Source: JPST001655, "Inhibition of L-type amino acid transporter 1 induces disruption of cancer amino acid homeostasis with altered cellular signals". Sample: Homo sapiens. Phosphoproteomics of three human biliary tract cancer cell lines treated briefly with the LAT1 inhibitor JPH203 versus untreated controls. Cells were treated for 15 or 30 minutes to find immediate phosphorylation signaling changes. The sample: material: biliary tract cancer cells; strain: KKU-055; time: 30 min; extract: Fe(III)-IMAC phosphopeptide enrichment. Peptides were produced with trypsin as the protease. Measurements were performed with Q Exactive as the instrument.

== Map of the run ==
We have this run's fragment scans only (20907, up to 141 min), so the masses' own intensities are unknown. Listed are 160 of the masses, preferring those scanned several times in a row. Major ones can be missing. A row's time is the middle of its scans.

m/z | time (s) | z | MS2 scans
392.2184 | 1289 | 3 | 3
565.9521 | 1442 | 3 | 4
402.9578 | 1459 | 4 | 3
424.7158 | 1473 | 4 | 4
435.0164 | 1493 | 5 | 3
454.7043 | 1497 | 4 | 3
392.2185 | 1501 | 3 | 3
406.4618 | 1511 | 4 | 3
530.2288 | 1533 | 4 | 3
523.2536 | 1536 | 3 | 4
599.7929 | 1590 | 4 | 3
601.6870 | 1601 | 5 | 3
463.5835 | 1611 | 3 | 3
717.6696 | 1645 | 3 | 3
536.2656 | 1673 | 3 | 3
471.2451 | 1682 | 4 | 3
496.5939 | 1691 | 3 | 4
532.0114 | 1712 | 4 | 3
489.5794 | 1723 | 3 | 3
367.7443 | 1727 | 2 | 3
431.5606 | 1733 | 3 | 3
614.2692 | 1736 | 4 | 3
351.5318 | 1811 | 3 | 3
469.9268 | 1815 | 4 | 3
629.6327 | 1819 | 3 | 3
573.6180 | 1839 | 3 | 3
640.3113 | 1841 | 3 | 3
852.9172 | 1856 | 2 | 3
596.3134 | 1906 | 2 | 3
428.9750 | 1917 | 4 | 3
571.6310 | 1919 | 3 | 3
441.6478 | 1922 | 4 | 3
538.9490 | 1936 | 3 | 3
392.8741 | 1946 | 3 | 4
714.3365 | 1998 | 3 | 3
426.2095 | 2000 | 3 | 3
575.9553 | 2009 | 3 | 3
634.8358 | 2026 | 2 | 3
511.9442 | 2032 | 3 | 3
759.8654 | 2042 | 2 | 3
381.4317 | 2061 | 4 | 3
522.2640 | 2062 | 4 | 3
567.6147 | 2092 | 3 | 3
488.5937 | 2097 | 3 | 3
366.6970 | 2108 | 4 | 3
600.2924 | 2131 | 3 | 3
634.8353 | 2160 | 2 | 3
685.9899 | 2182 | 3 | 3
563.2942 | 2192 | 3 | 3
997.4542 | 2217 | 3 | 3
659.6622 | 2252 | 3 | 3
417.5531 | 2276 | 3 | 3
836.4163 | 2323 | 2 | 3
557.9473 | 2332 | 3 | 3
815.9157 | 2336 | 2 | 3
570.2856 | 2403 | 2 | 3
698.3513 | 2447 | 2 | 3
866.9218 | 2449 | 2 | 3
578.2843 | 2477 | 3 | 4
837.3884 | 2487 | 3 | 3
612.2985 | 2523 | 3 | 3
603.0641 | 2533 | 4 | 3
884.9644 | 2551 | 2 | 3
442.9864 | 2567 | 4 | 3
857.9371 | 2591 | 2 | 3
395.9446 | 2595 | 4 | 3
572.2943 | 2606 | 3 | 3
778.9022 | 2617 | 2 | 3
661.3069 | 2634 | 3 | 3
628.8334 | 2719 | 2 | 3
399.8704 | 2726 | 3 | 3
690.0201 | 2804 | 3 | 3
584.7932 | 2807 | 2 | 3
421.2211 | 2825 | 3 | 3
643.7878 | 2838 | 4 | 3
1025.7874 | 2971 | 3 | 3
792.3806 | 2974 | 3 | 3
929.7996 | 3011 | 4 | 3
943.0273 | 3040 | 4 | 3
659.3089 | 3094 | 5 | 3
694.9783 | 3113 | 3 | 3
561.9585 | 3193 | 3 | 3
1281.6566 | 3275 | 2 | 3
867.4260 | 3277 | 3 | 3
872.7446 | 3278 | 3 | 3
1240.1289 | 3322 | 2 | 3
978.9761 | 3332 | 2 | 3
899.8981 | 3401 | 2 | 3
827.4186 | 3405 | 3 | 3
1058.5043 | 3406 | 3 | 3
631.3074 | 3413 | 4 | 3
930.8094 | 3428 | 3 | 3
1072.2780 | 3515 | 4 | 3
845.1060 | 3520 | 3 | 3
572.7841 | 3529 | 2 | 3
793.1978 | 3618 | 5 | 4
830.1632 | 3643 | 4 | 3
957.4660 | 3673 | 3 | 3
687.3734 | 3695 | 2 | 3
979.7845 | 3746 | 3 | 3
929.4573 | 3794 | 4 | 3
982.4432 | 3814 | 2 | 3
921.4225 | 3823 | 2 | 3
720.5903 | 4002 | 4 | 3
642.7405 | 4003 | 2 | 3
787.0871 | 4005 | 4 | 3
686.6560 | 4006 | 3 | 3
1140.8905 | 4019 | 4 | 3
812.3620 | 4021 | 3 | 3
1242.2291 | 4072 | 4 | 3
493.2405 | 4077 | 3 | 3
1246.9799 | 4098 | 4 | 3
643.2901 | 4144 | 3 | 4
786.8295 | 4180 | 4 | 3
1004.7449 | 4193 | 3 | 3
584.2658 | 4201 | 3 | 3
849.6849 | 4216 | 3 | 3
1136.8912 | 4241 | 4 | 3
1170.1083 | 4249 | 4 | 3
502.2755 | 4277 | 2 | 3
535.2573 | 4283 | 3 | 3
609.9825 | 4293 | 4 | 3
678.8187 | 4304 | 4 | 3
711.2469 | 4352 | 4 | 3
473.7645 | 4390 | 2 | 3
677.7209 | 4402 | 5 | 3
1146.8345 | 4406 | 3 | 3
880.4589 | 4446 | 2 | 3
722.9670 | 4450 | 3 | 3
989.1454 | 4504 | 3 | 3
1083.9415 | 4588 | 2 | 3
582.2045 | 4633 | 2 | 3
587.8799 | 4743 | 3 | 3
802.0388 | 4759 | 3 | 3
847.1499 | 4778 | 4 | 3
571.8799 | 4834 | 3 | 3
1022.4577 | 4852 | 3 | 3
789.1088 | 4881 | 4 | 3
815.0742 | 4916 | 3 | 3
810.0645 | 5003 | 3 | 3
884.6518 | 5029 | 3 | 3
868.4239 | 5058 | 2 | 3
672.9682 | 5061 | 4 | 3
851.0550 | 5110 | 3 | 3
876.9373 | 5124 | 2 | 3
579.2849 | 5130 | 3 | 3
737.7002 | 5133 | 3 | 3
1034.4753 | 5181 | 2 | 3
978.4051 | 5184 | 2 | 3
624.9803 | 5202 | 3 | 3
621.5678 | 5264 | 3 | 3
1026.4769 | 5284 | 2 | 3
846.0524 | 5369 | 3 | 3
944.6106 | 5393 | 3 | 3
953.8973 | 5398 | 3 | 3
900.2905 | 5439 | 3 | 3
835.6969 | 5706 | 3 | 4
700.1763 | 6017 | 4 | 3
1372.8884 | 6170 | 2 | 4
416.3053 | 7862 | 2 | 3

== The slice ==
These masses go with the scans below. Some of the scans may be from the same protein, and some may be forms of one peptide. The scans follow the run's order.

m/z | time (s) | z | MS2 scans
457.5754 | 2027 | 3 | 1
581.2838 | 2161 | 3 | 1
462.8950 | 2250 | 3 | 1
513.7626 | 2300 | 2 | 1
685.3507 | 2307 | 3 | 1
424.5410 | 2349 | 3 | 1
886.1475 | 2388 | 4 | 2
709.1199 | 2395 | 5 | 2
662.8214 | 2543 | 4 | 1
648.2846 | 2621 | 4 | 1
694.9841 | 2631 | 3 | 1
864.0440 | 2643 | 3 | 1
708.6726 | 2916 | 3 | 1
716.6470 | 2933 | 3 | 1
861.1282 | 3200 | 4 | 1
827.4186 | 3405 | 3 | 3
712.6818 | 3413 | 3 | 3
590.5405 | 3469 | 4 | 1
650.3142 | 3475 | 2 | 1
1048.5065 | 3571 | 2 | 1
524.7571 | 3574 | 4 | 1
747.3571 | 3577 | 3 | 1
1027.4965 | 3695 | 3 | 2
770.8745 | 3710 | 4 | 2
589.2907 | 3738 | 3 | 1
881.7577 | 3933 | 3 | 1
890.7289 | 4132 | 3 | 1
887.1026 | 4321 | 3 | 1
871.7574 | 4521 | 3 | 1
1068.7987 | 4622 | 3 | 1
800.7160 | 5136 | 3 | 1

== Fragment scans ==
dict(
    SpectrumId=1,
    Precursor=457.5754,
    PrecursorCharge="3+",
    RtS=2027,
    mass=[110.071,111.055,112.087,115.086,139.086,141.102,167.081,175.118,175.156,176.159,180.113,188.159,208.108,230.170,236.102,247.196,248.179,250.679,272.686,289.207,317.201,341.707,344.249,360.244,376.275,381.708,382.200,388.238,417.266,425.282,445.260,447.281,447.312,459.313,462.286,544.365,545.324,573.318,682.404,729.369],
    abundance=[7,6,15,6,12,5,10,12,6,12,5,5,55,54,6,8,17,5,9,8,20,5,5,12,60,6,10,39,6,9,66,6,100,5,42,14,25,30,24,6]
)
Call: [+229.1629]-SAGQSS[+79.9663]PAK[+229.1629] - fair; else [+229.1629]-SAGQS[+79.9663]SPAK[+229.1629] - speculative
Fragment matches (top candidate):
  447.312 y(2)
  445.260 b(3)
  376.275 y(1)
  230.170 intact tag
  388.238 b(2)
  573.318 b(4)
  545.324 a(4)
  317.201 b(1)
  544.365 y(3)
  360.244 a(2)
  272.686 y(3)^2
  289.207 a(1)
  729.369 b(6)-H3PO4
  417.266 a(3)

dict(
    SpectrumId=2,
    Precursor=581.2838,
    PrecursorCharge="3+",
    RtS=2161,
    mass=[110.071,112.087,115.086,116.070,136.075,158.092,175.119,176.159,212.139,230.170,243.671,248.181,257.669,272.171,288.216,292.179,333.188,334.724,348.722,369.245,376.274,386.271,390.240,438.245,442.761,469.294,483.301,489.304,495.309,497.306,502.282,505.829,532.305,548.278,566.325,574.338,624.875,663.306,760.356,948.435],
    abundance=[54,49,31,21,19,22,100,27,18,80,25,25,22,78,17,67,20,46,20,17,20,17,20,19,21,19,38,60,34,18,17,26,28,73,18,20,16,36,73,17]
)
Call: [+229.1629]-RQS[+79.9663]LTSPDSQSAR - firm
Fragment matches:
  175.119 y(1)
  230.170 intact tag
  548.278 y(5)
  760.356 y(7)
  292.179 b(3)-H3PO4^2
  112.087 imm(R-NH3)
  663.306 y(6)
  158.092 y(1)-NH3
  257.669 b(2)^2
  442.761 b(6)-H3PO4^2
  333.188 y(3)
  348.722 b(4)-H3PO4^2
  497.306 b(2)-NH3
  386.271 b(1)
  948.435 y(9)

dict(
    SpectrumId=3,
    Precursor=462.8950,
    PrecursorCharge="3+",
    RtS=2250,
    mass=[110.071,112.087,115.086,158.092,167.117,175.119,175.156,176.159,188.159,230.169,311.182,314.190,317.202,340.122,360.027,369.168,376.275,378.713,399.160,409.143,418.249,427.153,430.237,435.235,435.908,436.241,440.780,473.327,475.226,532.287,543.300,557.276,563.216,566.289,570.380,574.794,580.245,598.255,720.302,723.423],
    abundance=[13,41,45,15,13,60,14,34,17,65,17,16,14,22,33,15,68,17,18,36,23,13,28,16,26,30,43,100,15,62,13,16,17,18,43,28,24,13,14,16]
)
Call: none found

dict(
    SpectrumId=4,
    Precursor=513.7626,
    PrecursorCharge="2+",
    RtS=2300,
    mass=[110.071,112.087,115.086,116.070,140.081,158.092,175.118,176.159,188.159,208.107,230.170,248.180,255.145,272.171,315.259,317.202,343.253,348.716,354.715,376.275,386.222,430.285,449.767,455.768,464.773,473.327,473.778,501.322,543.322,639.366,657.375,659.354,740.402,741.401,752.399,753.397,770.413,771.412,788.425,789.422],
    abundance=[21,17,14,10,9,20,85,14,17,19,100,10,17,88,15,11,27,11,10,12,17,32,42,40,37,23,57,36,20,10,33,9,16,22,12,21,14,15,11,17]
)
Call: [+229.1629]-ISASS[+79.9663]PR - good; else [+229.1629]-LSASS[+79.9663]PR - speculative
Fragment matches (top candidate):
  230.170 intact tag
  272.171 y(2)
  175.118 y(1)
  464.773 precursor-H3PO4^2
  501.322 b(3)
  657.375 b(5)-H3PO4
  430.285 b(2)
  343.253 b(1)
  473.327 a(3)
  158.092 y(1)-NH3
  112.087 imm(R-NH3)
  255.145 y(2)-NH3
  315.259 a(1)

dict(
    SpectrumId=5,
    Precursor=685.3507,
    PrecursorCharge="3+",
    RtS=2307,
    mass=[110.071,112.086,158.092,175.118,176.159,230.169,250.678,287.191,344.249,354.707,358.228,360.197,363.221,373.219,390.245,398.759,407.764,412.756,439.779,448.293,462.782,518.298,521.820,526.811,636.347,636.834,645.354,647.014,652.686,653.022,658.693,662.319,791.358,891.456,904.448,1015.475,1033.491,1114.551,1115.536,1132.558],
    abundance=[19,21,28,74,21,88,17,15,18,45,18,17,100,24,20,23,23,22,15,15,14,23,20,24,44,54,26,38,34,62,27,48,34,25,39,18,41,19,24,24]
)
Call: [+229.1629]-RRNS[+79.9663]VVEIESSQGQR - firm
Fragment matches:
  363.221 b(4)-H3PO4^2
  230.169 intact tag
  175.118 y(1)
  653.022 precursor-H3PO4^3+i
  662.319 y(6)
  1033.491 y(9)
  904.448 y(8)
  652.686 precursor-H3PO4^3
  791.358 y(7)
  158.092 y(1)-NH3
  526.811 b(7)-H3PO4^2
  1132.558 y(10)
  1115.536 y(10)-NH3
  412.756 b(5)-H3PO4^2
  112.086 imm(R-NH3)
  1114.551 y(10)-H2O
  1015.475 y(9)-H2O
  360.197 y(3)

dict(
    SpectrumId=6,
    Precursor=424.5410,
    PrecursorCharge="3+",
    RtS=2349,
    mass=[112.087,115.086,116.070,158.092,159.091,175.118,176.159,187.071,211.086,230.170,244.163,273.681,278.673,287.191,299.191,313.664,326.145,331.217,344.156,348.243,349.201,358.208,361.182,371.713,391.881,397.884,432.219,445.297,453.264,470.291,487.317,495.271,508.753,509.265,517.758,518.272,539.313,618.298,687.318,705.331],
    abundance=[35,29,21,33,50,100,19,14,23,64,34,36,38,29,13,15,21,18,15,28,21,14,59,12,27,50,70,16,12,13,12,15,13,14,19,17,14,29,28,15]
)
Call: [+229.1629]-TRS[+79.9663]WAGER - firm
Fragment matches:
  175.118 y(1)
  432.219 y(4)
  230.170 intact tag
  361.182 y(3)
  159.091 imm(W)
  278.673 b(3)-H3PO4^2
  112.087 imm(R-NH3)
  244.163 b(2)^2
  158.092 y(1)-NH3
  618.298 y(5)
  687.318 y(6)-H3PO4
  391.881 precursor-H3PO4^3
  331.217 b(1)
  344.156 y(3)-NH3
  187.071 int GE
  470.291 b(2)-NH3
  371.713 b(4)-H3PO4^2
  487.317 b(2)

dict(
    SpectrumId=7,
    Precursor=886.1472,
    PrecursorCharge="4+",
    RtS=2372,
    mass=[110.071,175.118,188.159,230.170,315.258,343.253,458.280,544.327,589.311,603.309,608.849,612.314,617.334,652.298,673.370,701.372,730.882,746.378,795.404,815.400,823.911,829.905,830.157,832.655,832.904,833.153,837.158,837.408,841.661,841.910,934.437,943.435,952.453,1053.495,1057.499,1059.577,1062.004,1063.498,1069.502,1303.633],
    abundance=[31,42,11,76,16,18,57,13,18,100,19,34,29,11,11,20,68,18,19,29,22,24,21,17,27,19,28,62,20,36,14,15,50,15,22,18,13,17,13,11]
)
Call: [+229.1629]-IDASK[+229.1629]NEEDEGHSNSS[+79.9663]PRHS[+79.9663]EAATAQR - good
Fragment matches:
  603.309 y(11)-H3PO4^2
  230.170 intact tag
  730.882 b(9)^2
  458.280 b(2)
  952.453 y(9)-H3PO4
  175.118 y(1)
  110.071 imm(H)
  815.400 y(8)-H3PO4
  617.334 y(6)
  823.911 b(11)^2
  608.849 b(7)^2
  795.404 b(10)^2
  343.253 b(1)
  746.378 y(7)
  315.258 a(1)
  544.327 b(6)^2
  652.298 y(11)^2
  673.370 b(8)^2

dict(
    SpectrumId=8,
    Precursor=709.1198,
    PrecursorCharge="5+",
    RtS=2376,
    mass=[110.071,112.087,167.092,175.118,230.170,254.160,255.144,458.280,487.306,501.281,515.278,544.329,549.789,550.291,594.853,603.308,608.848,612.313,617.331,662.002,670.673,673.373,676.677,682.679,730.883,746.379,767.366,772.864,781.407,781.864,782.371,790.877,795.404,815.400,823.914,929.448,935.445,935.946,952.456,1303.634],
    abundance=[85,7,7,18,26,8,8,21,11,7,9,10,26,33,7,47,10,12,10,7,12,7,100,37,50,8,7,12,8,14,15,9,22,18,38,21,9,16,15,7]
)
The same neutral mass as scan 7, at another charge and at about the same time. Recurring here: that scan's b(7)^2, b(8)^2, b(9)^2, b(10)^2, b(11)^2, y(1), y(6) and y(7).
Call: [+229.1629]-IDASK[+229.1629]NEEDEGHSNSS[+79.9663]PRHS[+79.9663]EAATAQR - good; else [+229.1629]-IDASK[+229.1629]NEEDEGHSNS[+79.9663]SPRHS[+79.9663]EAATAQR - speculative; else [+229.1629]-IDASK[+229.1629]NEEDEGHS[+79.9663]NSSPRHS[+79.9663]EAATAQR - speculative
Fragment matches (top candidate):
  110.071 imm(H)
  730.883 b(9)^2
  603.308 y(11)-H3PO4^2
  823.914 b(11)^2
  230.170 intact tag
  795.404 b(10)^2
  458.280 b(2)
  815.400 y(8)-H3PO4
  175.118 y(1)
  952.456 y(9)-H3PO4
  487.306 b(5)^2
  617.331 y(6)
  544.329 b(6)^2
  608.848 b(7)^2
  254.160 int PR
  746.379 y(7)
  112.087 imm(R-NH3)
  673.373 b(8)^2

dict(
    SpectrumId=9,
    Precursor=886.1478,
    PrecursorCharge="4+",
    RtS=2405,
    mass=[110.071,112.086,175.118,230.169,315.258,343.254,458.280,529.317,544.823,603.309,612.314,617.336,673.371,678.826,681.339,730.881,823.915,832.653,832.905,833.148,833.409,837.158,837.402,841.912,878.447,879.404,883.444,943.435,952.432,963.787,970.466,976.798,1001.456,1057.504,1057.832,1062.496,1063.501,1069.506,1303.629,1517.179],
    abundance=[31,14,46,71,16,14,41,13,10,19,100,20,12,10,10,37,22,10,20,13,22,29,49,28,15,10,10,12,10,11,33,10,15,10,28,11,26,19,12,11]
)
Call: [+229.1629]-IDASK[+229.1629]NEEDEGHS[+79.9663]NSS[+79.9663]PRHSEAATAQR - tentative; else [+229.1629]-IDASK[+229.1629]NEEDEGHSNS[+79.9663]S[+79.9663]PRHSEAATAQR - speculative; else [+229.1629]-IDAS[+79.9663]K[+229.1629]NEEDEGHSNSS[+79.9663]PRHSEAATAQR - speculative
Fragment matches (top candidate):
  612.314 y(11)^2
  230.169 intact tag
  175.118 y(1)
  458.280 b(2)
  730.881 b(9)^2
  970.466 y(9)
  110.071 imm(H)
  823.915 b(11)^2
  833.409 y(8)
  617.336 y(6)
  603.309 y(11)-H2O^2
  315.258 a(1)
  343.254 b(1)
  112.086 imm(R-NH3)
  529.317 b(3)
  673.371 b(8)^2
  883.444 b(12)-H2O^2

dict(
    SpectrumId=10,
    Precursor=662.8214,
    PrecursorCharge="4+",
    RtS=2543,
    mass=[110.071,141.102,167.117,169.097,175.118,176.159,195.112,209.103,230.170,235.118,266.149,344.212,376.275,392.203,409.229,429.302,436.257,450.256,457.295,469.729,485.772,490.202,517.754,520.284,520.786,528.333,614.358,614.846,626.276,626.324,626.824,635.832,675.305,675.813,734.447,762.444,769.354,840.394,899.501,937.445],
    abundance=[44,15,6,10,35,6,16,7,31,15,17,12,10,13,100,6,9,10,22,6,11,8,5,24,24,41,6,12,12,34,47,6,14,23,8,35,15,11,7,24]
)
Call: [+229.1629]-NLAPHHAS[+79.9663]PDPPAPPASASDPHR - firm
Fragment matches:
  409.229 y(3)
  626.824 b(10)-H3PO4^2+i
  110.071 imm(H)
  528.333 b(3)
  762.444 b(5)
  175.118 y(1)
  626.324 b(10)-H3PO4^2
  230.170 intact tag
  520.786 b(8)-H3PO4^2+i
  937.445 y(9)
  520.284 b(8)-H3PO4^2
  457.295 b(2)
  266.149 int PPA
  195.112 int PP
  769.354 y(7)
  235.118 int PH
  141.102 int AP-CO
  675.305 b(10)^2
  392.203 y(3)-NH3
  344.212 b(1)
  485.772 b(7)^2
  840.394 y(8)
  450.256 b(6)^2
  169.097 int AP
  734.447 a(5)
  899.501 b(6)
  209.103 int HA
  167.117 int PP-CO
  429.302 a(2)
  517.754 y(10)^2

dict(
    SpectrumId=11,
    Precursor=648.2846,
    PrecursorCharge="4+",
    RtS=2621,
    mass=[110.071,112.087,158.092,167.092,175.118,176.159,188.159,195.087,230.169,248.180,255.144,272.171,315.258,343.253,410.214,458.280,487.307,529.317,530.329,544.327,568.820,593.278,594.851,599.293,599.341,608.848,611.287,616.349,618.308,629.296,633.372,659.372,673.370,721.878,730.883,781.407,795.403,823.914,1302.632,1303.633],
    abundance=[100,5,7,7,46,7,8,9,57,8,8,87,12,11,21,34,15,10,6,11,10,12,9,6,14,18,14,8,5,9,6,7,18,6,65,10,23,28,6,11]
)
Call: [+229.1629]-IDASK[+229.1629]NEEDEGHS[+79.9663]NSS[+79.9663]PR - tentative; else [+229.1629]-IDASK[+229.1629]NEEDEGHSNS[+79.9663]S[+79.9663]PR - tentative; else [+229.1629]-IDASK[+229.1629]NEEDEGHS[+79.9663]NS[+79.9663]SPR - speculative
Fragment matches (top candidate):
  110.071 imm(H)
  272.171 y(2)
  730.883 b(9)^2
  230.169 intact tag
  175.118 y(1)
  458.280 b(2)
  823.914 b(11)^2
  795.403 b(10)^2
  608.848 b(7)^2
  673.370 b(8)^2
  487.307 b(5)^2
  315.258 a(1)
  343.253 b(1)
  544.327 b(6)^2
  529.317 b(3)
  195.087 int GH
  255.144 y(2)-NH3
  616.349 b(4)
  167.092 int GH-CO
  158.092 y(1)-NH3
  721.878 b(9)-H2O^2
  112.087 imm(R-NH3)

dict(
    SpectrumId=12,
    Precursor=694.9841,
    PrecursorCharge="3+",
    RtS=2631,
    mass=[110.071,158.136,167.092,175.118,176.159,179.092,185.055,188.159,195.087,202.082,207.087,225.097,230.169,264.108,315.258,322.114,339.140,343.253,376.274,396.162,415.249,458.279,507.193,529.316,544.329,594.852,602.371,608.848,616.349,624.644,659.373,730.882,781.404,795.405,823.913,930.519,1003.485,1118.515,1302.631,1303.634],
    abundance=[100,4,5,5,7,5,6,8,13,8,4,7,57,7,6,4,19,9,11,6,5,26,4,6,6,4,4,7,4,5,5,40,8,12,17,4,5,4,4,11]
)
Against scan 7, this peptide measures about 1458.63 Da lighter. The peaks in common include scan 7's b(1), b(2), b(6)^2, b(7)^2, b(9)^2, b(10)^2 and b(11)^2.
Call: [+229.1629]-IDASK[+229.1629]NEEDEGHS[+79.9663]N - firm
Fragment matches:
  110.071 imm(H)
  230.169 intact tag
  730.882 b(9)^2
  458.279 b(2)
  339.140 y(3)-H3PO4
  823.913 b(11)^2
  195.087 int GH
  795.405 b(10)^2
  343.253 b(1)
  202.082 y(2)-H3PO4
  608.848 b(7)^2
  315.258 a(1)
  544.329 b(6)^2
  529.316 b(3)
  396.162 y(4)-H3PO4
  167.092 int GH-CO
  616.349 b(4)

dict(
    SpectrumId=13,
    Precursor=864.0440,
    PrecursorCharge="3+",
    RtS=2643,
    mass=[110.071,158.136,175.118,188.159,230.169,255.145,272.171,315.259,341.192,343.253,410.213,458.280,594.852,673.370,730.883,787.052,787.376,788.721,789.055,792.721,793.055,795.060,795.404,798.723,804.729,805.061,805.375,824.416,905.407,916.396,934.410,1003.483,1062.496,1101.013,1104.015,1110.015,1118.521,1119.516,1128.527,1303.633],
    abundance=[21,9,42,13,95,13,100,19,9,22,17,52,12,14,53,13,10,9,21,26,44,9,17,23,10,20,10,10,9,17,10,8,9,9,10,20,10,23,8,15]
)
Compared with scan 12, this peptide measures about 507.18 Da heavier. Recurring here: scan 12's b(1), b(2), b(9)^2 and b(10)^2.
Call: [+229.1629]-IDASK[+229.1629]NEEDEGHS[+79.9663]NSS[+79.9663]PR - tentative; else [+229.1629]-IDASK[+229.1629]NEEDEGHSNS[+79.9663]S[+79.9663]PR - speculative
Fragment matches (top candidate):
  272.171 y(2)
  230.169 intact tag
  730.883 b(9)^2
  458.280 b(2)
  175.118 y(1)
  343.253 b(1)
  110.071 imm(H)
  315.259 a(1)
  795.404 b(10)^2
  673.370 b(8)^2
  255.145 y(2)-NH3
  341.192 y(3)-H3PO4

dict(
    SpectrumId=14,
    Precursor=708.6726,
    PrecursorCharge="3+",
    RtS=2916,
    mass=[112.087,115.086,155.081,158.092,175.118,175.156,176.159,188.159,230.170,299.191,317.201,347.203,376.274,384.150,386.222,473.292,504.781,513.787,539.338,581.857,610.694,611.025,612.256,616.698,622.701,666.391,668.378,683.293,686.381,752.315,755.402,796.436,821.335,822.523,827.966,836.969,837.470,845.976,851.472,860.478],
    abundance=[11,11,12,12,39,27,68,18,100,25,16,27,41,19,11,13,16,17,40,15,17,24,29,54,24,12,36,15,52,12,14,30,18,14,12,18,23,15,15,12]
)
Call: [+229.1629]-S[+79.9663]PK[+229.1629]S[+79.9663]PRS[+79.9663]PLEATR - good
Fragment matches:
  230.170 intact tag
  686.381 y(6)
  175.118 y(1)
  668.378 y(6)-H2O
  347.203 y(3)
  504.781 y(9)-H3PO4^2
  851.472 b(3)
  755.402 y(7)-H3PO4
  158.092 y(1)-NH3
  112.087 imm(R-NH3)

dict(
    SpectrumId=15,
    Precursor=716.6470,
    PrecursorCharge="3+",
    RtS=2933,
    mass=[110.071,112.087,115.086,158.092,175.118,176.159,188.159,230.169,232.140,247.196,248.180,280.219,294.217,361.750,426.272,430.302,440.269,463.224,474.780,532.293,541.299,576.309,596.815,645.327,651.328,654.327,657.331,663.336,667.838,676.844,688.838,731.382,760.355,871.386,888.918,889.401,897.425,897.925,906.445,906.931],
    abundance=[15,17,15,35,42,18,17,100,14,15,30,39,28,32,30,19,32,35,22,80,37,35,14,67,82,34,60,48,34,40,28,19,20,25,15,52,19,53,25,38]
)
Call: [+229.1629]-K[+229.1629]YES[+79.9663]DEDS[+79.9663]LGSSGR - firm
Fragment matches:
  230.169 intact tag
  532.293 b(5)-H3PO4^2
  645.327 y(7)-H3PO4
  889.401 y(9)-H3PO4
  175.118 y(1)
  158.092 y(1)-NH3
  576.309 y(6)
  463.224 y(5)
  654.327 b(7)-H3PO4^2
  440.269 b(3)^2
  294.217 b(1)^2
  474.780 b(4)-H3PO4^2
  760.355 y(8)-H3PO4
  112.087 imm(R-NH3)
  232.140 y(2)
  596.815 b(6)-H3PO4^2

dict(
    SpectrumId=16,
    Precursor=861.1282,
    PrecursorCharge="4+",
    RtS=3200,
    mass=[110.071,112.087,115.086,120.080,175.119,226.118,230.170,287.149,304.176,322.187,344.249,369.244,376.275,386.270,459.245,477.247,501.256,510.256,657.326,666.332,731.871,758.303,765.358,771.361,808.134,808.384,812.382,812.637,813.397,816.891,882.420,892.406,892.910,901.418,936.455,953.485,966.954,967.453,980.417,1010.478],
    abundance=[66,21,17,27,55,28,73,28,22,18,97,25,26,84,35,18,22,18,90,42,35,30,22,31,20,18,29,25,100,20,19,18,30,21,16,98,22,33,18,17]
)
Call: [+229.1629]-RPPEEDFRHS[+79.9663]PEEDFRQS[+79.9663]PQEHFR - good
Fragment matches:
  813.397 y(6)
  953.485 b(6)
  657.326 y(10)-H3PO4^2
  386.270 b(1)
  230.170 intact tag
  110.071 imm(H)
  175.119 y(1)
  731.871 b(10)-H3PO4^2
  459.245 y(3)
  967.453 b(14)-H3PO4^2+i
  892.910 y(14)-H3PO4^2+i
  226.118 int PQ
  120.080 imm(F)
  966.954 b(14)-H3PO4^2
  304.176 y(2)-H2O
  112.087 imm(R-NH3)
  882.420 y(7)-H3PO4
  322.187 y(2)
  477.247 b(6)^2
  892.406 y(14)-H3PO4^2
  1010.478 y(8)-H3PO4
  936.455 b(6)-NH3

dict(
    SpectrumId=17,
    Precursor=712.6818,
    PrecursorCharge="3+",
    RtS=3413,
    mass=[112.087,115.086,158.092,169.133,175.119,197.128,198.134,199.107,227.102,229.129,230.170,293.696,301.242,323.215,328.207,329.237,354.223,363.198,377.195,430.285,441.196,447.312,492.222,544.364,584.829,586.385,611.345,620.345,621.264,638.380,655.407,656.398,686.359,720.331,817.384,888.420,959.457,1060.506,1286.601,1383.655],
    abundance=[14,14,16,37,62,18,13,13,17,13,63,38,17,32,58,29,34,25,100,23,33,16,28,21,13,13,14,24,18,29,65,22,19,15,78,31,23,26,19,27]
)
Call: [+229.1629]-VTRS[+79.9663]PPETAAPVEDMAR - firm
Fragment matches:
  377.195 y(3)
  817.384 y(7)
  655.407 b(4)-H3PO4
  230.170 intact tag
  175.119 y(1)
  328.207 b(4)-H3PO4^2
  293.696 b(3)^2
  169.133 int PV-CO
  441.196 int PVED
  888.420 y(8)
  329.237 b(1)
  492.222 y(4)
  1383.655 y(13)
  1060.506 y(10)
  430.285 b(2)
  959.457 y(9)
  1286.601 y(12)
  621.264 y(5)
  197.128 int PV
  227.102 int PE
  301.242 a(1)
  158.092 y(1)-NH3
  720.331 y(6)
  611.345 b(10)-H3PO4^2
  112.087 imm(R-NH3)
  586.385 b(3)
  199.107 int PE-CO
  229.129 y(2)-NH3

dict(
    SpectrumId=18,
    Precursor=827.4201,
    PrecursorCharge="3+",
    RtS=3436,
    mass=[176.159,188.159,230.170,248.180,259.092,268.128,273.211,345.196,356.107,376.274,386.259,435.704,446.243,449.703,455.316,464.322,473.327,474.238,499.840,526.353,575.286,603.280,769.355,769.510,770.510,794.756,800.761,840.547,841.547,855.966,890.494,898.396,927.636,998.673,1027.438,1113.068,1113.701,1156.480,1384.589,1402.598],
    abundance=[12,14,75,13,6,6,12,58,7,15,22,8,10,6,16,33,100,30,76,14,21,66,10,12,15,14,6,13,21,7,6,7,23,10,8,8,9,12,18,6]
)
Call: not identified

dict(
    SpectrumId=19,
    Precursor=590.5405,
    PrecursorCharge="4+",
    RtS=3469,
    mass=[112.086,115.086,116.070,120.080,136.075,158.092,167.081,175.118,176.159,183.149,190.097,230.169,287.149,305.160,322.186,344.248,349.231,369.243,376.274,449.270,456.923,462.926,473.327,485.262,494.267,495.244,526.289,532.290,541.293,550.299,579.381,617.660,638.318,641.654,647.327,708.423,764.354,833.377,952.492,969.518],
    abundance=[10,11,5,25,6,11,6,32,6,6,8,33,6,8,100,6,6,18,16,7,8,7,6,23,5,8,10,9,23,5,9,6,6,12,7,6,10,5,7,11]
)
Call: [+229.1629]-RPLEEDFRRS[+79.9663]PTEDFR - good
Fragment matches:
  322.186 y(2)
  230.169 intact tag
  175.118 y(1)
  120.080 imm(F)
  485.262 b(6)^2
  158.092 y(1)-NH3
  969.518 b(6)
  764.354 y(6)
  112.086 imm(R-NH3)
  579.381 b(3)-NH3
  495.244 y(8)-H3PO4^2
  305.160 y(2)-NH3
  952.492 b(6)-NH3
  708.423 b(4)-NH3
  833.377 y(7)-H3PO4

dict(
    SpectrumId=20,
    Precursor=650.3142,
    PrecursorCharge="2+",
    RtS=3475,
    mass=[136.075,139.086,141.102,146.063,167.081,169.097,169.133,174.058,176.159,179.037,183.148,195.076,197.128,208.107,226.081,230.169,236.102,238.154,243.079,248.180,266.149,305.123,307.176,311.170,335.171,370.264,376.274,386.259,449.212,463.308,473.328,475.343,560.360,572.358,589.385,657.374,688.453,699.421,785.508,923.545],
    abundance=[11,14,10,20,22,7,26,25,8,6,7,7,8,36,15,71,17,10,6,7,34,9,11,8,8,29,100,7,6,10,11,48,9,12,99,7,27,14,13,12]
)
Call: [+42.0106]-MSSS[+79.9663]PVNVK[+229.1629] - fair; else [+42.0106]-MSS[+79.9663]SPVNVK[+229.1629] - speculative; else [+42.0106]-MS[+79.9663]SSPVNVK[+229.1629] - speculative
Fragment matches (top candidate):
  376.274 y(1)
  589.385 y(3)
  230.169 intact tag
  475.343 y(2)
  688.453 y(4)
  169.133 int PV-CO
  174.058 b(1)
  146.063 a(1)
  785.508 y(5)
  572.358 y(3)-NH3
  311.170 int PVN
  197.128 int PV
  243.079 b(2)-H2O

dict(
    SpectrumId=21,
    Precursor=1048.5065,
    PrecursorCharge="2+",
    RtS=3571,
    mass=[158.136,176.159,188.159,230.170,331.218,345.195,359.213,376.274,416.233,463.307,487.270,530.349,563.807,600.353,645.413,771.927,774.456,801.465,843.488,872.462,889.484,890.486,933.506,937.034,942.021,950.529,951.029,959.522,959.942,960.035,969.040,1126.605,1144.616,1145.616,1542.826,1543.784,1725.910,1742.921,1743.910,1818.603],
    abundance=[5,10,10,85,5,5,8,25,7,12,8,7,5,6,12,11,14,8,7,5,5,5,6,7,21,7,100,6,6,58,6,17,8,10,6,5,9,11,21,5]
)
Call: [+229.1629]-EGALSRVS[+79.9663]DES[+79.9663]LSK[+229.1629] - good; else [+229.1629]-EGALS[+79.9663]RVSDES[+79.9663]LSK[+229.1629] - speculative
Fragment matches (top candidate):
  230.170 intact tag
  376.274 y(1)
  1126.605 b(9)-H3PO4
  774.456 y(5)-H3PO4
  463.307 y(2)
  645.413 y(4)-H3PO4
  359.213 b(1)
  487.270 b(3)
  416.233 b(2)
  843.488 b(6)
  600.353 b(4)
  890.486 y(6)-H3PO4+i
  889.484 y(6)-H3PO4
  563.807 b(9)-H3PO4^2
  331.218 a(1)

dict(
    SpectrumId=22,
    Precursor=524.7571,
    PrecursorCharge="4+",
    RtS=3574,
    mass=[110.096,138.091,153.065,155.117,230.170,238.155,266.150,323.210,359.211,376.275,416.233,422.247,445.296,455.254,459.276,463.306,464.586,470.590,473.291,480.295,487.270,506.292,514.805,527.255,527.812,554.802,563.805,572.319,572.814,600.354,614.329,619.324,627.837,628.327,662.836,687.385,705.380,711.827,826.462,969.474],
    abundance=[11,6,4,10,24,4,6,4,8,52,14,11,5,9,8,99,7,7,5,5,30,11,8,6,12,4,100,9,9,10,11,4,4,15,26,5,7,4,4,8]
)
Same neutral mass as scan 21, in a different charge state and at about the same time. The peaks in common include that scan's b(1), b(2), b(3), b(4), y(1) and y(2).
Call: [+229.1629]-EGALSRVS[+79.9663]DES[+79.9663]LSK[+229.1629] - firm
Fragment matches:
  563.805 b(9)-H3PO4^2
  463.306 y(2)
  376.275 y(1)
  487.270 b(3)
  230.170 intact tag
  628.327 b(10)-H3PO4^2
  416.233 b(2)
  422.247 b(6)^2
  506.292 b(8)-H3PO4^2
  600.354 b(4)
  359.211 b(1)
  459.276 a(3)
  445.296 y(2)-H2O
  687.385 b(5)
  323.210 y(4)-H3PO4^2
  711.827 b(11)-H3PO4^2
  826.462 b(6)-NH3

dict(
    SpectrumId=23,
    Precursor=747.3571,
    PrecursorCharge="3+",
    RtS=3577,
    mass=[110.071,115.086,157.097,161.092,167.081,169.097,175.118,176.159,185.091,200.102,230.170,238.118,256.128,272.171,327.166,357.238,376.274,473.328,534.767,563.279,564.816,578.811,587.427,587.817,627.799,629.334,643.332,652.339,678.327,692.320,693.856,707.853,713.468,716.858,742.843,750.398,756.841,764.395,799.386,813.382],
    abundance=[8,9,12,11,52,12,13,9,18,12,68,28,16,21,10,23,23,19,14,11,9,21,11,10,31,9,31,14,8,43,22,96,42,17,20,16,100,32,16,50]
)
Call: not identified

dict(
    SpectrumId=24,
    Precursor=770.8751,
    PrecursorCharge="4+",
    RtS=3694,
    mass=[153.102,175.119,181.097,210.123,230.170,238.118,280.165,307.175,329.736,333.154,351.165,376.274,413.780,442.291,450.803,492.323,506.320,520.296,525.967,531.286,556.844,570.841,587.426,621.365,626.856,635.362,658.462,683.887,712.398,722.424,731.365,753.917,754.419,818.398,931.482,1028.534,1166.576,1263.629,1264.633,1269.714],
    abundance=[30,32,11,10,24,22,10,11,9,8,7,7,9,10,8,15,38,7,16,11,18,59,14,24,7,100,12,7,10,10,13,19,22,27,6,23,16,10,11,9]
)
Call: [+229.1629]-K[+229.1629]APAGQEEPGT[+79.9663]PPSS[+79.9663]PLSAEQLDR - good; else [+229.1629]-K[+229.1629]APAGQEEPGT[+79.9663]PPS[+79.9663]SPLSAEQLDR - speculative
Fragment matches (top candidate):
  635.362 b(8)^2
  570.841 b(7)^2
  506.320 b(6)^2
  175.119 y(1)
  818.398 y(7)
  230.170 intact tag
  1028.534 y(9)
  754.419 b(11)-H3PO4^2+i
  753.917 b(11)-H3PO4^2
  587.426 b(1)
  731.365 y(6)
  658.462 b(2)
  531.286 y(4)
  712.398 b(10)^2
  442.291 b(5)^2
  413.780 b(4)^2
  1269.714 b(8)
  329.736 b(2)^2
  683.887 b(9)^2
  931.482 y(8)

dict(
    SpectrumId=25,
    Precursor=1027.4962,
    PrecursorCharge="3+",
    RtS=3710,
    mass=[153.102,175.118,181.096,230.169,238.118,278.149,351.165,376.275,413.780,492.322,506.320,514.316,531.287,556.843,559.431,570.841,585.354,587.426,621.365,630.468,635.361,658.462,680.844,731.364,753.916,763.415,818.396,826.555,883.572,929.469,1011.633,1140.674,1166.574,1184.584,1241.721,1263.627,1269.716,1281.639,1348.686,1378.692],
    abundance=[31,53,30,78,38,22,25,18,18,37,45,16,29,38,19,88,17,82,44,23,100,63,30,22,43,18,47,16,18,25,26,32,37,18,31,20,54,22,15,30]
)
The same neutral mass as scan 24, at another charge and at about the same time. Shared peaks include scan 24's b(6)^2, b(7)^2, b(8), b(8)^2, y(1), y(4), y(6) and y(7).
Call: [+229.1629]-K[+229.1629]APAGQEEPGT[+79.9663]PPSS[+79.9663]PLSAEQLDR - fair; else [+229.1629]-K[+229.1629]APAGQEEPGT[+79.9663]PPS[+79.9663]SPLSAEQLDR - speculative
Fragment matches (top candidate):
  635.361 b(8)^2
  570.841 b(7)^2
  587.426 b(1)
  230.169 intact tag
  658.462 b(2)
  1269.716 b(8)
  175.118 y(1)
  818.396 y(7)
  506.320 b(6)^2
  753.916 b(11)-H3PO4^2
  1140.674 b(7)
  1241.721 a(8)
  1378.692 y(13)-H3PO4
  531.287 y(4)
  1011.633 b(6)
  630.468 a(2)
  1281.639 y(12)-H3PO4
  731.364 y(6)
  559.431 a(1)
  413.780 b(4)^2
  1184.584 y(11)-H3PO4
  883.572 b(5)
  826.555 b(4)

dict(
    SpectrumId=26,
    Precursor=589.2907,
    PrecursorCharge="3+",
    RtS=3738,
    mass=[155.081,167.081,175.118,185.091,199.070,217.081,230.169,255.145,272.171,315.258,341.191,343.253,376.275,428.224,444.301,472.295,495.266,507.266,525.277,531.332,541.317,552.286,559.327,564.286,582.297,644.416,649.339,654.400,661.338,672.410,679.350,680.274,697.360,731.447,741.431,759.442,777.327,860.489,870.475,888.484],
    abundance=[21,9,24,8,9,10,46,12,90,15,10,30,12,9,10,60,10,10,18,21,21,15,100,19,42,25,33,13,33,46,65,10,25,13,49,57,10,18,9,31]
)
Call: [+229.1629]-LESLSETPGPSS[+79.9663]PR - good
Fragment matches:
  559.327 b(3)
  272.171 y(2)
  679.350 y(7)-H3PO4
  472.295 b(2)
  759.442 b(5)
  741.431 b(5)-H2O
  672.410 b(4)
  230.169 intact tag
  582.297 y(6)-H3PO4
  888.484 b(6)
  343.253 b(1)
  644.416 a(4)
  175.118 y(1)
  155.081 int PG
  541.317 b(3)-H2O
  531.332 a(3)
  860.489 a(6)
  525.277 y(5)-H3PO4
  315.258 a(1)
  654.400 b(4)-H2O
  731.447 a(5)
  255.145 y(2)-NH3
  341.191 y(3)-H3PO4
  217.081 int ES
  680.274 y(6)
  444.301 a(2)
  777.327 y(7)
  870.475 b(6)-H2O
  428.224 y(4)-H3PO4
  167.081 int PS-H2O
  199.070 int ES-H2O
  185.091 int PS

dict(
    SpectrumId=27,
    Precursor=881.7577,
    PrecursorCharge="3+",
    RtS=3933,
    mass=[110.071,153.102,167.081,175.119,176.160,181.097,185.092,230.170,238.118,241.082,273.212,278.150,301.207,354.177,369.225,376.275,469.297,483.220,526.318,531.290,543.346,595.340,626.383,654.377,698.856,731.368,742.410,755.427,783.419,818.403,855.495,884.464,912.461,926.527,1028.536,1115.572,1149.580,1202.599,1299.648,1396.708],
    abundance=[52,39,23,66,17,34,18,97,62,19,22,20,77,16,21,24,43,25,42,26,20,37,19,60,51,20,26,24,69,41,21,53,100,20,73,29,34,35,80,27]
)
Relative to scan 24, the neutral mass is about 437.22 Da lighter. The peaks in common include scan 24's y(1), y(4), y(6), y(7) and y(9).
Call: [+229.1629]-APAGQEEPGT[+79.9663]PPSSPLSAEQLDR - firm
Fragment matches:
  912.461 b(7)
  230.170 intact tag
  1299.648 y(12)
  301.207 b(1)
  1028.536 y(9)
  783.419 b(6)
  175.119 y(1)
  654.377 b(5)
  884.464 a(7)
  698.856 y(13)^2
  469.297 b(3)
  526.318 b(4)
  818.403 y(7)
  1202.599 y(11)
  1149.580 b(10)-H3PO4
  1115.572 y(10)
  1396.708 y(13)
  531.290 y(4)
  483.220 int PAGQE
  755.427 a(6)
  167.081 int PS-H2O
  273.212 a(1)
  731.368 y(6)
  626.383 a(5)
  185.092 int PS
  354.177 int PAGQ

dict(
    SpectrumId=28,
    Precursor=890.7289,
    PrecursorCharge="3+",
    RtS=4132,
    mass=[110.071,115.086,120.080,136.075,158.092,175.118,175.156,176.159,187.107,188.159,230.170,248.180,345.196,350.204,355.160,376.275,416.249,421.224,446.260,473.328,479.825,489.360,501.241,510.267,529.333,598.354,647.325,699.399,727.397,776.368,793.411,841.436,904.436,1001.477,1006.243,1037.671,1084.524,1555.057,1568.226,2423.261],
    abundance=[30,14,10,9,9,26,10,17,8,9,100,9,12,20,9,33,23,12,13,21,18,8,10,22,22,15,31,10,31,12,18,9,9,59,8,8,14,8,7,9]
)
Call: [+229.1629]-WIS[+79.9663]ENQDSADVDPQEHSFTR - firm
Fragment matches:
  230.170 intact tag
  1001.477 y(8)
  647.325 y(5)
  727.397 b(4)-H3PO4
  110.071 imm(H)
  175.118 y(1)
  416.249 b(1)
  510.267 y(4)
  529.333 b(2)
  598.354 b(3)-H3PO4
  1084.524 b(7)-H3PO4
  776.368 y(6)
  120.080 imm(F)
  501.241 y(8)^2
  841.436 b(5)-H3PO4
  355.160 int PQE
  158.092 y(1)-NH3

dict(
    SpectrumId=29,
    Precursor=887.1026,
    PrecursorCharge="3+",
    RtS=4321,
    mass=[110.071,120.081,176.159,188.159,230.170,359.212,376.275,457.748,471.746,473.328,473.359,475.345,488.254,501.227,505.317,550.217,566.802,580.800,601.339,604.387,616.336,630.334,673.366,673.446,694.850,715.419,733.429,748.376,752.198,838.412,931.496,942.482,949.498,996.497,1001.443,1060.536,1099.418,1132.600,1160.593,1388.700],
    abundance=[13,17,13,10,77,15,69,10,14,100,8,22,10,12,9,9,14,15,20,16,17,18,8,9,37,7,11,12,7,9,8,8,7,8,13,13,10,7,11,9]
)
Call: [+229.1629]-EGRPSGEAFVELES[+79.9663]EEEVK[+229.1629] - firm
Fragment matches:
  230.170 intact tag
  376.275 y(1)
  694.850 b(11)^2
  475.345 y(2)
  630.334 b(10)^2
  120.081 imm(F)
  604.387 y(3)
  580.800 b(9)^2
  359.212 b(1)
  471.746 b(7)^2
  1060.536 y(7)-H3PO4
  1160.593 b(9)
  733.429 y(4)
  1388.700 b(11)
  996.497 b(8)-NH3
  942.482 b(7)
  931.496 y(6)-H3PO4
  1132.600 a(9)
  715.419 y(4)-H2O

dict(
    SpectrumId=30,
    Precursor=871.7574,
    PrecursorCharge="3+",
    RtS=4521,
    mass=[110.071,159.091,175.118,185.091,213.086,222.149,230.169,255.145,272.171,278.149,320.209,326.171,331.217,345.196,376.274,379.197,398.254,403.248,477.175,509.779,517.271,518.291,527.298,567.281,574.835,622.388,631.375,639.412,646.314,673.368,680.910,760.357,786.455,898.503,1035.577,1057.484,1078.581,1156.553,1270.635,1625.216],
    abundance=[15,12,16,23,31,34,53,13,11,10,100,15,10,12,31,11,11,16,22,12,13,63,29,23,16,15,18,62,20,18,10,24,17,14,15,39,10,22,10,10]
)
Call: [+229.1629]-GRLT[+79.9663]PSPDIIVLS[+79.9663]DNEASSPR - firm
Fragment matches:
  320.209 b(4)-H3PO4^2
  518.291 b(8)-H3PO4^2
  639.412 b(4)-H3PO4
  230.169 intact tag
  1057.484 y(10)-H3PO4
  222.149 b(2)^2
  213.086 int PD
  760.357 y(7)
  567.281 b(8)^2
  185.091 int PS
  1156.553 y(11)-H3PO4
  646.314 y(6)
  631.375 b(10)-H3PO4^2
  175.118 y(1)
  574.835 b(9)-H3PO4^2
  1035.577 b(8)-H3PO4
  326.171 int PDI
  517.271 y(5)
  255.145 y(2)-NH3
  272.171 y(2)
  680.910 b(11)-H3PO4^2

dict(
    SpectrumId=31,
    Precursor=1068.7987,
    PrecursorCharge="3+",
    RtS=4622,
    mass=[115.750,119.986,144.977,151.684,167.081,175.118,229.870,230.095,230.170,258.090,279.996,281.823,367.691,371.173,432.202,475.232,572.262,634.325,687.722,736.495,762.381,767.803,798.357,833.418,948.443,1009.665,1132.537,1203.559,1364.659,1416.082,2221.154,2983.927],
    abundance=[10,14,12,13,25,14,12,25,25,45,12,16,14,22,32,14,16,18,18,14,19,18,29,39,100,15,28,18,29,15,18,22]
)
Call: [+229.1629]-TSSEQADPSAPC[+57.0215]LAPSSLLS[+79.9663]PEAS[+79.9663]PC[+57.0215]R - fair; else [+229.1629]-TSSEQADPSAPC[+57.0215]LAPS[+79.9663]SLLSPEAS[+79.9663]PC[+57.0215]R - speculative; else [+229.1629]-TSSEQADPSAPC[+57.0215]LAPSS[+79.9663]LLSPEAS[+79.9663]PC[+57.0215]R - speculative
Fragment matches (top candidate):
  948.443 b(7)
  258.090 int PC[+57.0215]
  833.418 b(6)
  432.202 y(3)
  798.357 y(7)-H3PO4
  1132.537 b(9)
  230.095 int PC[+57.0215]-CO
  230.170 intact tag
  371.173 int PC[+57.0215]L
  762.381 b(5)
  1203.559 b(10)
  634.325 b(4)
  572.262 y(5)-H3PO4
  175.118 y(1)

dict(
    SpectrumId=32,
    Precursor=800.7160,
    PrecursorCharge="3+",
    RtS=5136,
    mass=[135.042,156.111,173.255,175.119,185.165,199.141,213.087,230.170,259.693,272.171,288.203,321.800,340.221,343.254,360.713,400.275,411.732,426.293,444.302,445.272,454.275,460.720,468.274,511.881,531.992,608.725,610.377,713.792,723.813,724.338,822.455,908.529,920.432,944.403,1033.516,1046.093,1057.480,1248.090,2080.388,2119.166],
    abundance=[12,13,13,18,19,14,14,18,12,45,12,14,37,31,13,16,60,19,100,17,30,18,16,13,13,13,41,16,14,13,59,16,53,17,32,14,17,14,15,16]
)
Call: [+229.1629]-LTPS[+79.9663]PDIIVLSDNEASS[+79.9663]PR - fair; else [+229.1629]-LTPS[+79.9663]PDIIVLS[+79.9663]DNEASSPR - speculative; else [+229.1629]-LTPS[+79.9663]PDIIVLSDNEAS[+79.9663]SPR - speculative
Fragment matches (top candidate):
  444.302 b(2)
  822.455 b(6)-H3PO4
  920.432 b(6)
  272.171 y(2)
  610.377 b(4)-H3PO4
  1033.516 b(7)
  343.254 b(1)
  426.293 b(2)-H2O
  230.170 intact tag
  175.119 y(1)
  944.403 y(9)-H3PO4
  1057.480 y(10)-H3PO4
  213.087 int PD

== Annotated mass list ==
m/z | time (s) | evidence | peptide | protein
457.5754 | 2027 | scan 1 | [+229.1629]-SAGQSS[+79.9663]PAK[+229.1629] (site uncertain) | PPRC1
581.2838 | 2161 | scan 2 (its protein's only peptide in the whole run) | [+229.1629]-RQS[+79.9663]LTSPDSQSAR | HERC1 (rests on one peptide)
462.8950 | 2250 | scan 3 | no label | -
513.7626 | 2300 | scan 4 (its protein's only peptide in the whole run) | [+229.1629]-ISASS[+79.9663]PR | AGAP2 (or a close relative) (rests on one peptide)
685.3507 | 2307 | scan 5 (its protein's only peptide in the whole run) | [+229.1629]-RRNS[+79.9663]VVEIESSQGQR | ZNF337 (rests on one peptide)
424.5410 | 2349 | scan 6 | [+229.1629]-TRS[+79.9663]WAGER | CDC25B
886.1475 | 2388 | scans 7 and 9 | [+229.1629]-IDASK[+229.1629]NEEDEGHSNSS[+79.9663]PRHS[+79.9663]EAATAQR | HNRNPD
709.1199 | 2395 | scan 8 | [+229.1629]-IDASK[+229.1629]NEEDEGHSNSS[+79.9663]PRHS[+79.9663]EAATAQR (site uncertain) | HNRNPD
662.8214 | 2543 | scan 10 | [+229.1629]-NLAPHHAS[+79.9663]PDPPAPPASASDPHR | NCOR2
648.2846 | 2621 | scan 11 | [+229.1629]-IDASK[+229.1629]NEEDEGHS[+79.9663]NSS[+79.9663]PR (site uncertain) | HNRNPD
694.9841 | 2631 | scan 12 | [+229.1629]-IDASK[+229.1629]NEEDEGHS[+79.9663]N | HNRNPD
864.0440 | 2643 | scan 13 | [+229.1629]-IDASK[+229.1629]NEEDEGHS[+79.9663]NSS[+79.9663]PR (site uncertain) | HNRNPD
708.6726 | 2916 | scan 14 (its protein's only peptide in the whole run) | [+229.1629]-S[+79.9663]PK[+229.1629]S[+79.9663]PRS[+79.9663]PLEATR | ZNF592 (rests on one peptide)
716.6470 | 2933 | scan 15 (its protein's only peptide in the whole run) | [+229.1629]-K[+229.1629]YES[+79.9663]DEDS[+79.9663]LGSSGR | EEF2K (rests on one peptide)
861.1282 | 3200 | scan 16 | [+229.1629]-RPPEEDFRHS[+79.9663]PEEDFRQS[+79.9663]PQEHFR | RBM12B
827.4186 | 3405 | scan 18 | no label | -
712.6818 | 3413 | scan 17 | [+229.1629]-VTRS[+79.9663]PPETAAPVEDMAR | SH3BP1 (or a close relative)
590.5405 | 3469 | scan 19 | [+229.1629]-RPLEEDFRRS[+79.9663]PTEDFR | RBM12B
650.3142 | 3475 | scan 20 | [+42.0106]-MSSS[+79.9663]PVNVK[+229.1629] (site uncertain) | HNRNPU
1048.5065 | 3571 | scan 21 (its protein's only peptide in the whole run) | [+229.1629]-EGALSRVS[+79.9663]DES[+79.9663]LSK[+229.1629] (site uncertain) | SLC20A2 (rests on one peptide)
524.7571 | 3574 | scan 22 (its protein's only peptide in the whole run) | [+229.1629]-EGALSRVS[+79.9663]DES[+79.9663]LSK[+229.1629] | SLC20A2 (rests on one peptide)
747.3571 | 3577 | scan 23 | no label | -
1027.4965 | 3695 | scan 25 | [+229.1629]-K[+229.1629]APAGQEEPGT[+79.9663]PPSS[+79.9663]PLSAEQLDR (site uncertain) | UNG
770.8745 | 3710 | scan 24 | [+229.1629]-K[+229.1629]APAGQEEPGT[+79.9663]PPSS[+79.9663]PLSAEQLDR (site uncertain) | UNG
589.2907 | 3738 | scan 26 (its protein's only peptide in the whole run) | [+229.1629]-LESLSETPGPSS[+79.9663]PR | ARHGEF5 (rests on one peptide)
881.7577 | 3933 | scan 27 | [+229.1629]-APAGQEEPGT[+79.9663]PPSSPLSAEQLDR | UNG
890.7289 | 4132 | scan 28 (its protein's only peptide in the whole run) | [+229.1629]-WIS[+79.9663]ENQDSADVDPQEHSFTR | HERC1 (rests on one peptide)
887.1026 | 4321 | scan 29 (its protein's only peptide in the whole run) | [+229.1629]-EGRPSGEAFVELES[+79.9663]EEEVK[+229.1629] | HNRNPH2 (rests on one peptide)
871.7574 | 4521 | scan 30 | [+229.1629]-GRLT[+79.9663]PSPDIIVLS[+79.9663]DNEASSPR | GATAD2B
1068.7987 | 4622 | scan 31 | [+229.1629]-TSSEQADPSAPC[+57.0215]LAPSSLLS[+79.9663]PEAS[+79.9663]PC[+57.0215]R (site uncertain) | PPRC1
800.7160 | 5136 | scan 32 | [+229.1629]-LTPS[+79.9663]PDIIVLSDNEASS[+79.9663]PR (site uncertain) | GATAD2B

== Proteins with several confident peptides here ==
- Scans 1 and 31: 2 peptides of Peroxisome proliferator-activated receptor gamma coactivator-related protein 1 (PPRC1, Q5VV67). These scans cover residues 543-551 and 1358-1384 of its 1664 residues.
- Scans 2 and 28: 2 peptides of Probable E3 ubiquitin-protein ligase HERC1 (HERC1, Q15751). These scans cover residues 1326-1345 and 2718-2730 of its 4861 residues.
- Scans 7, 8, 9, 11, 12 and 13: 3 peptides of Heterogeneous nuclear ribonucleoprotein D0 (HNRNPD, Q14103). These scans cover residues 68-94 of its 355 residues.
- Scans 16 and 19: 2 peptides of RNA-binding protein 12B (RBM12B, Q8IXT5). These scans cover residues 629-644 and 701-724 of its 1001 residues.
- Scans 24, 25 and 27: 2 peptides of Uracil-DNA glycosylase (UNG, P13051). These scans cover residues 50-73 of its 313 residues.
- Scans 30 and 32: 2 peptides of Transcriptional repressor p66-beta (GATAD2B, Q8WXI9). These scans cover residues 117-137 of its 593 residues.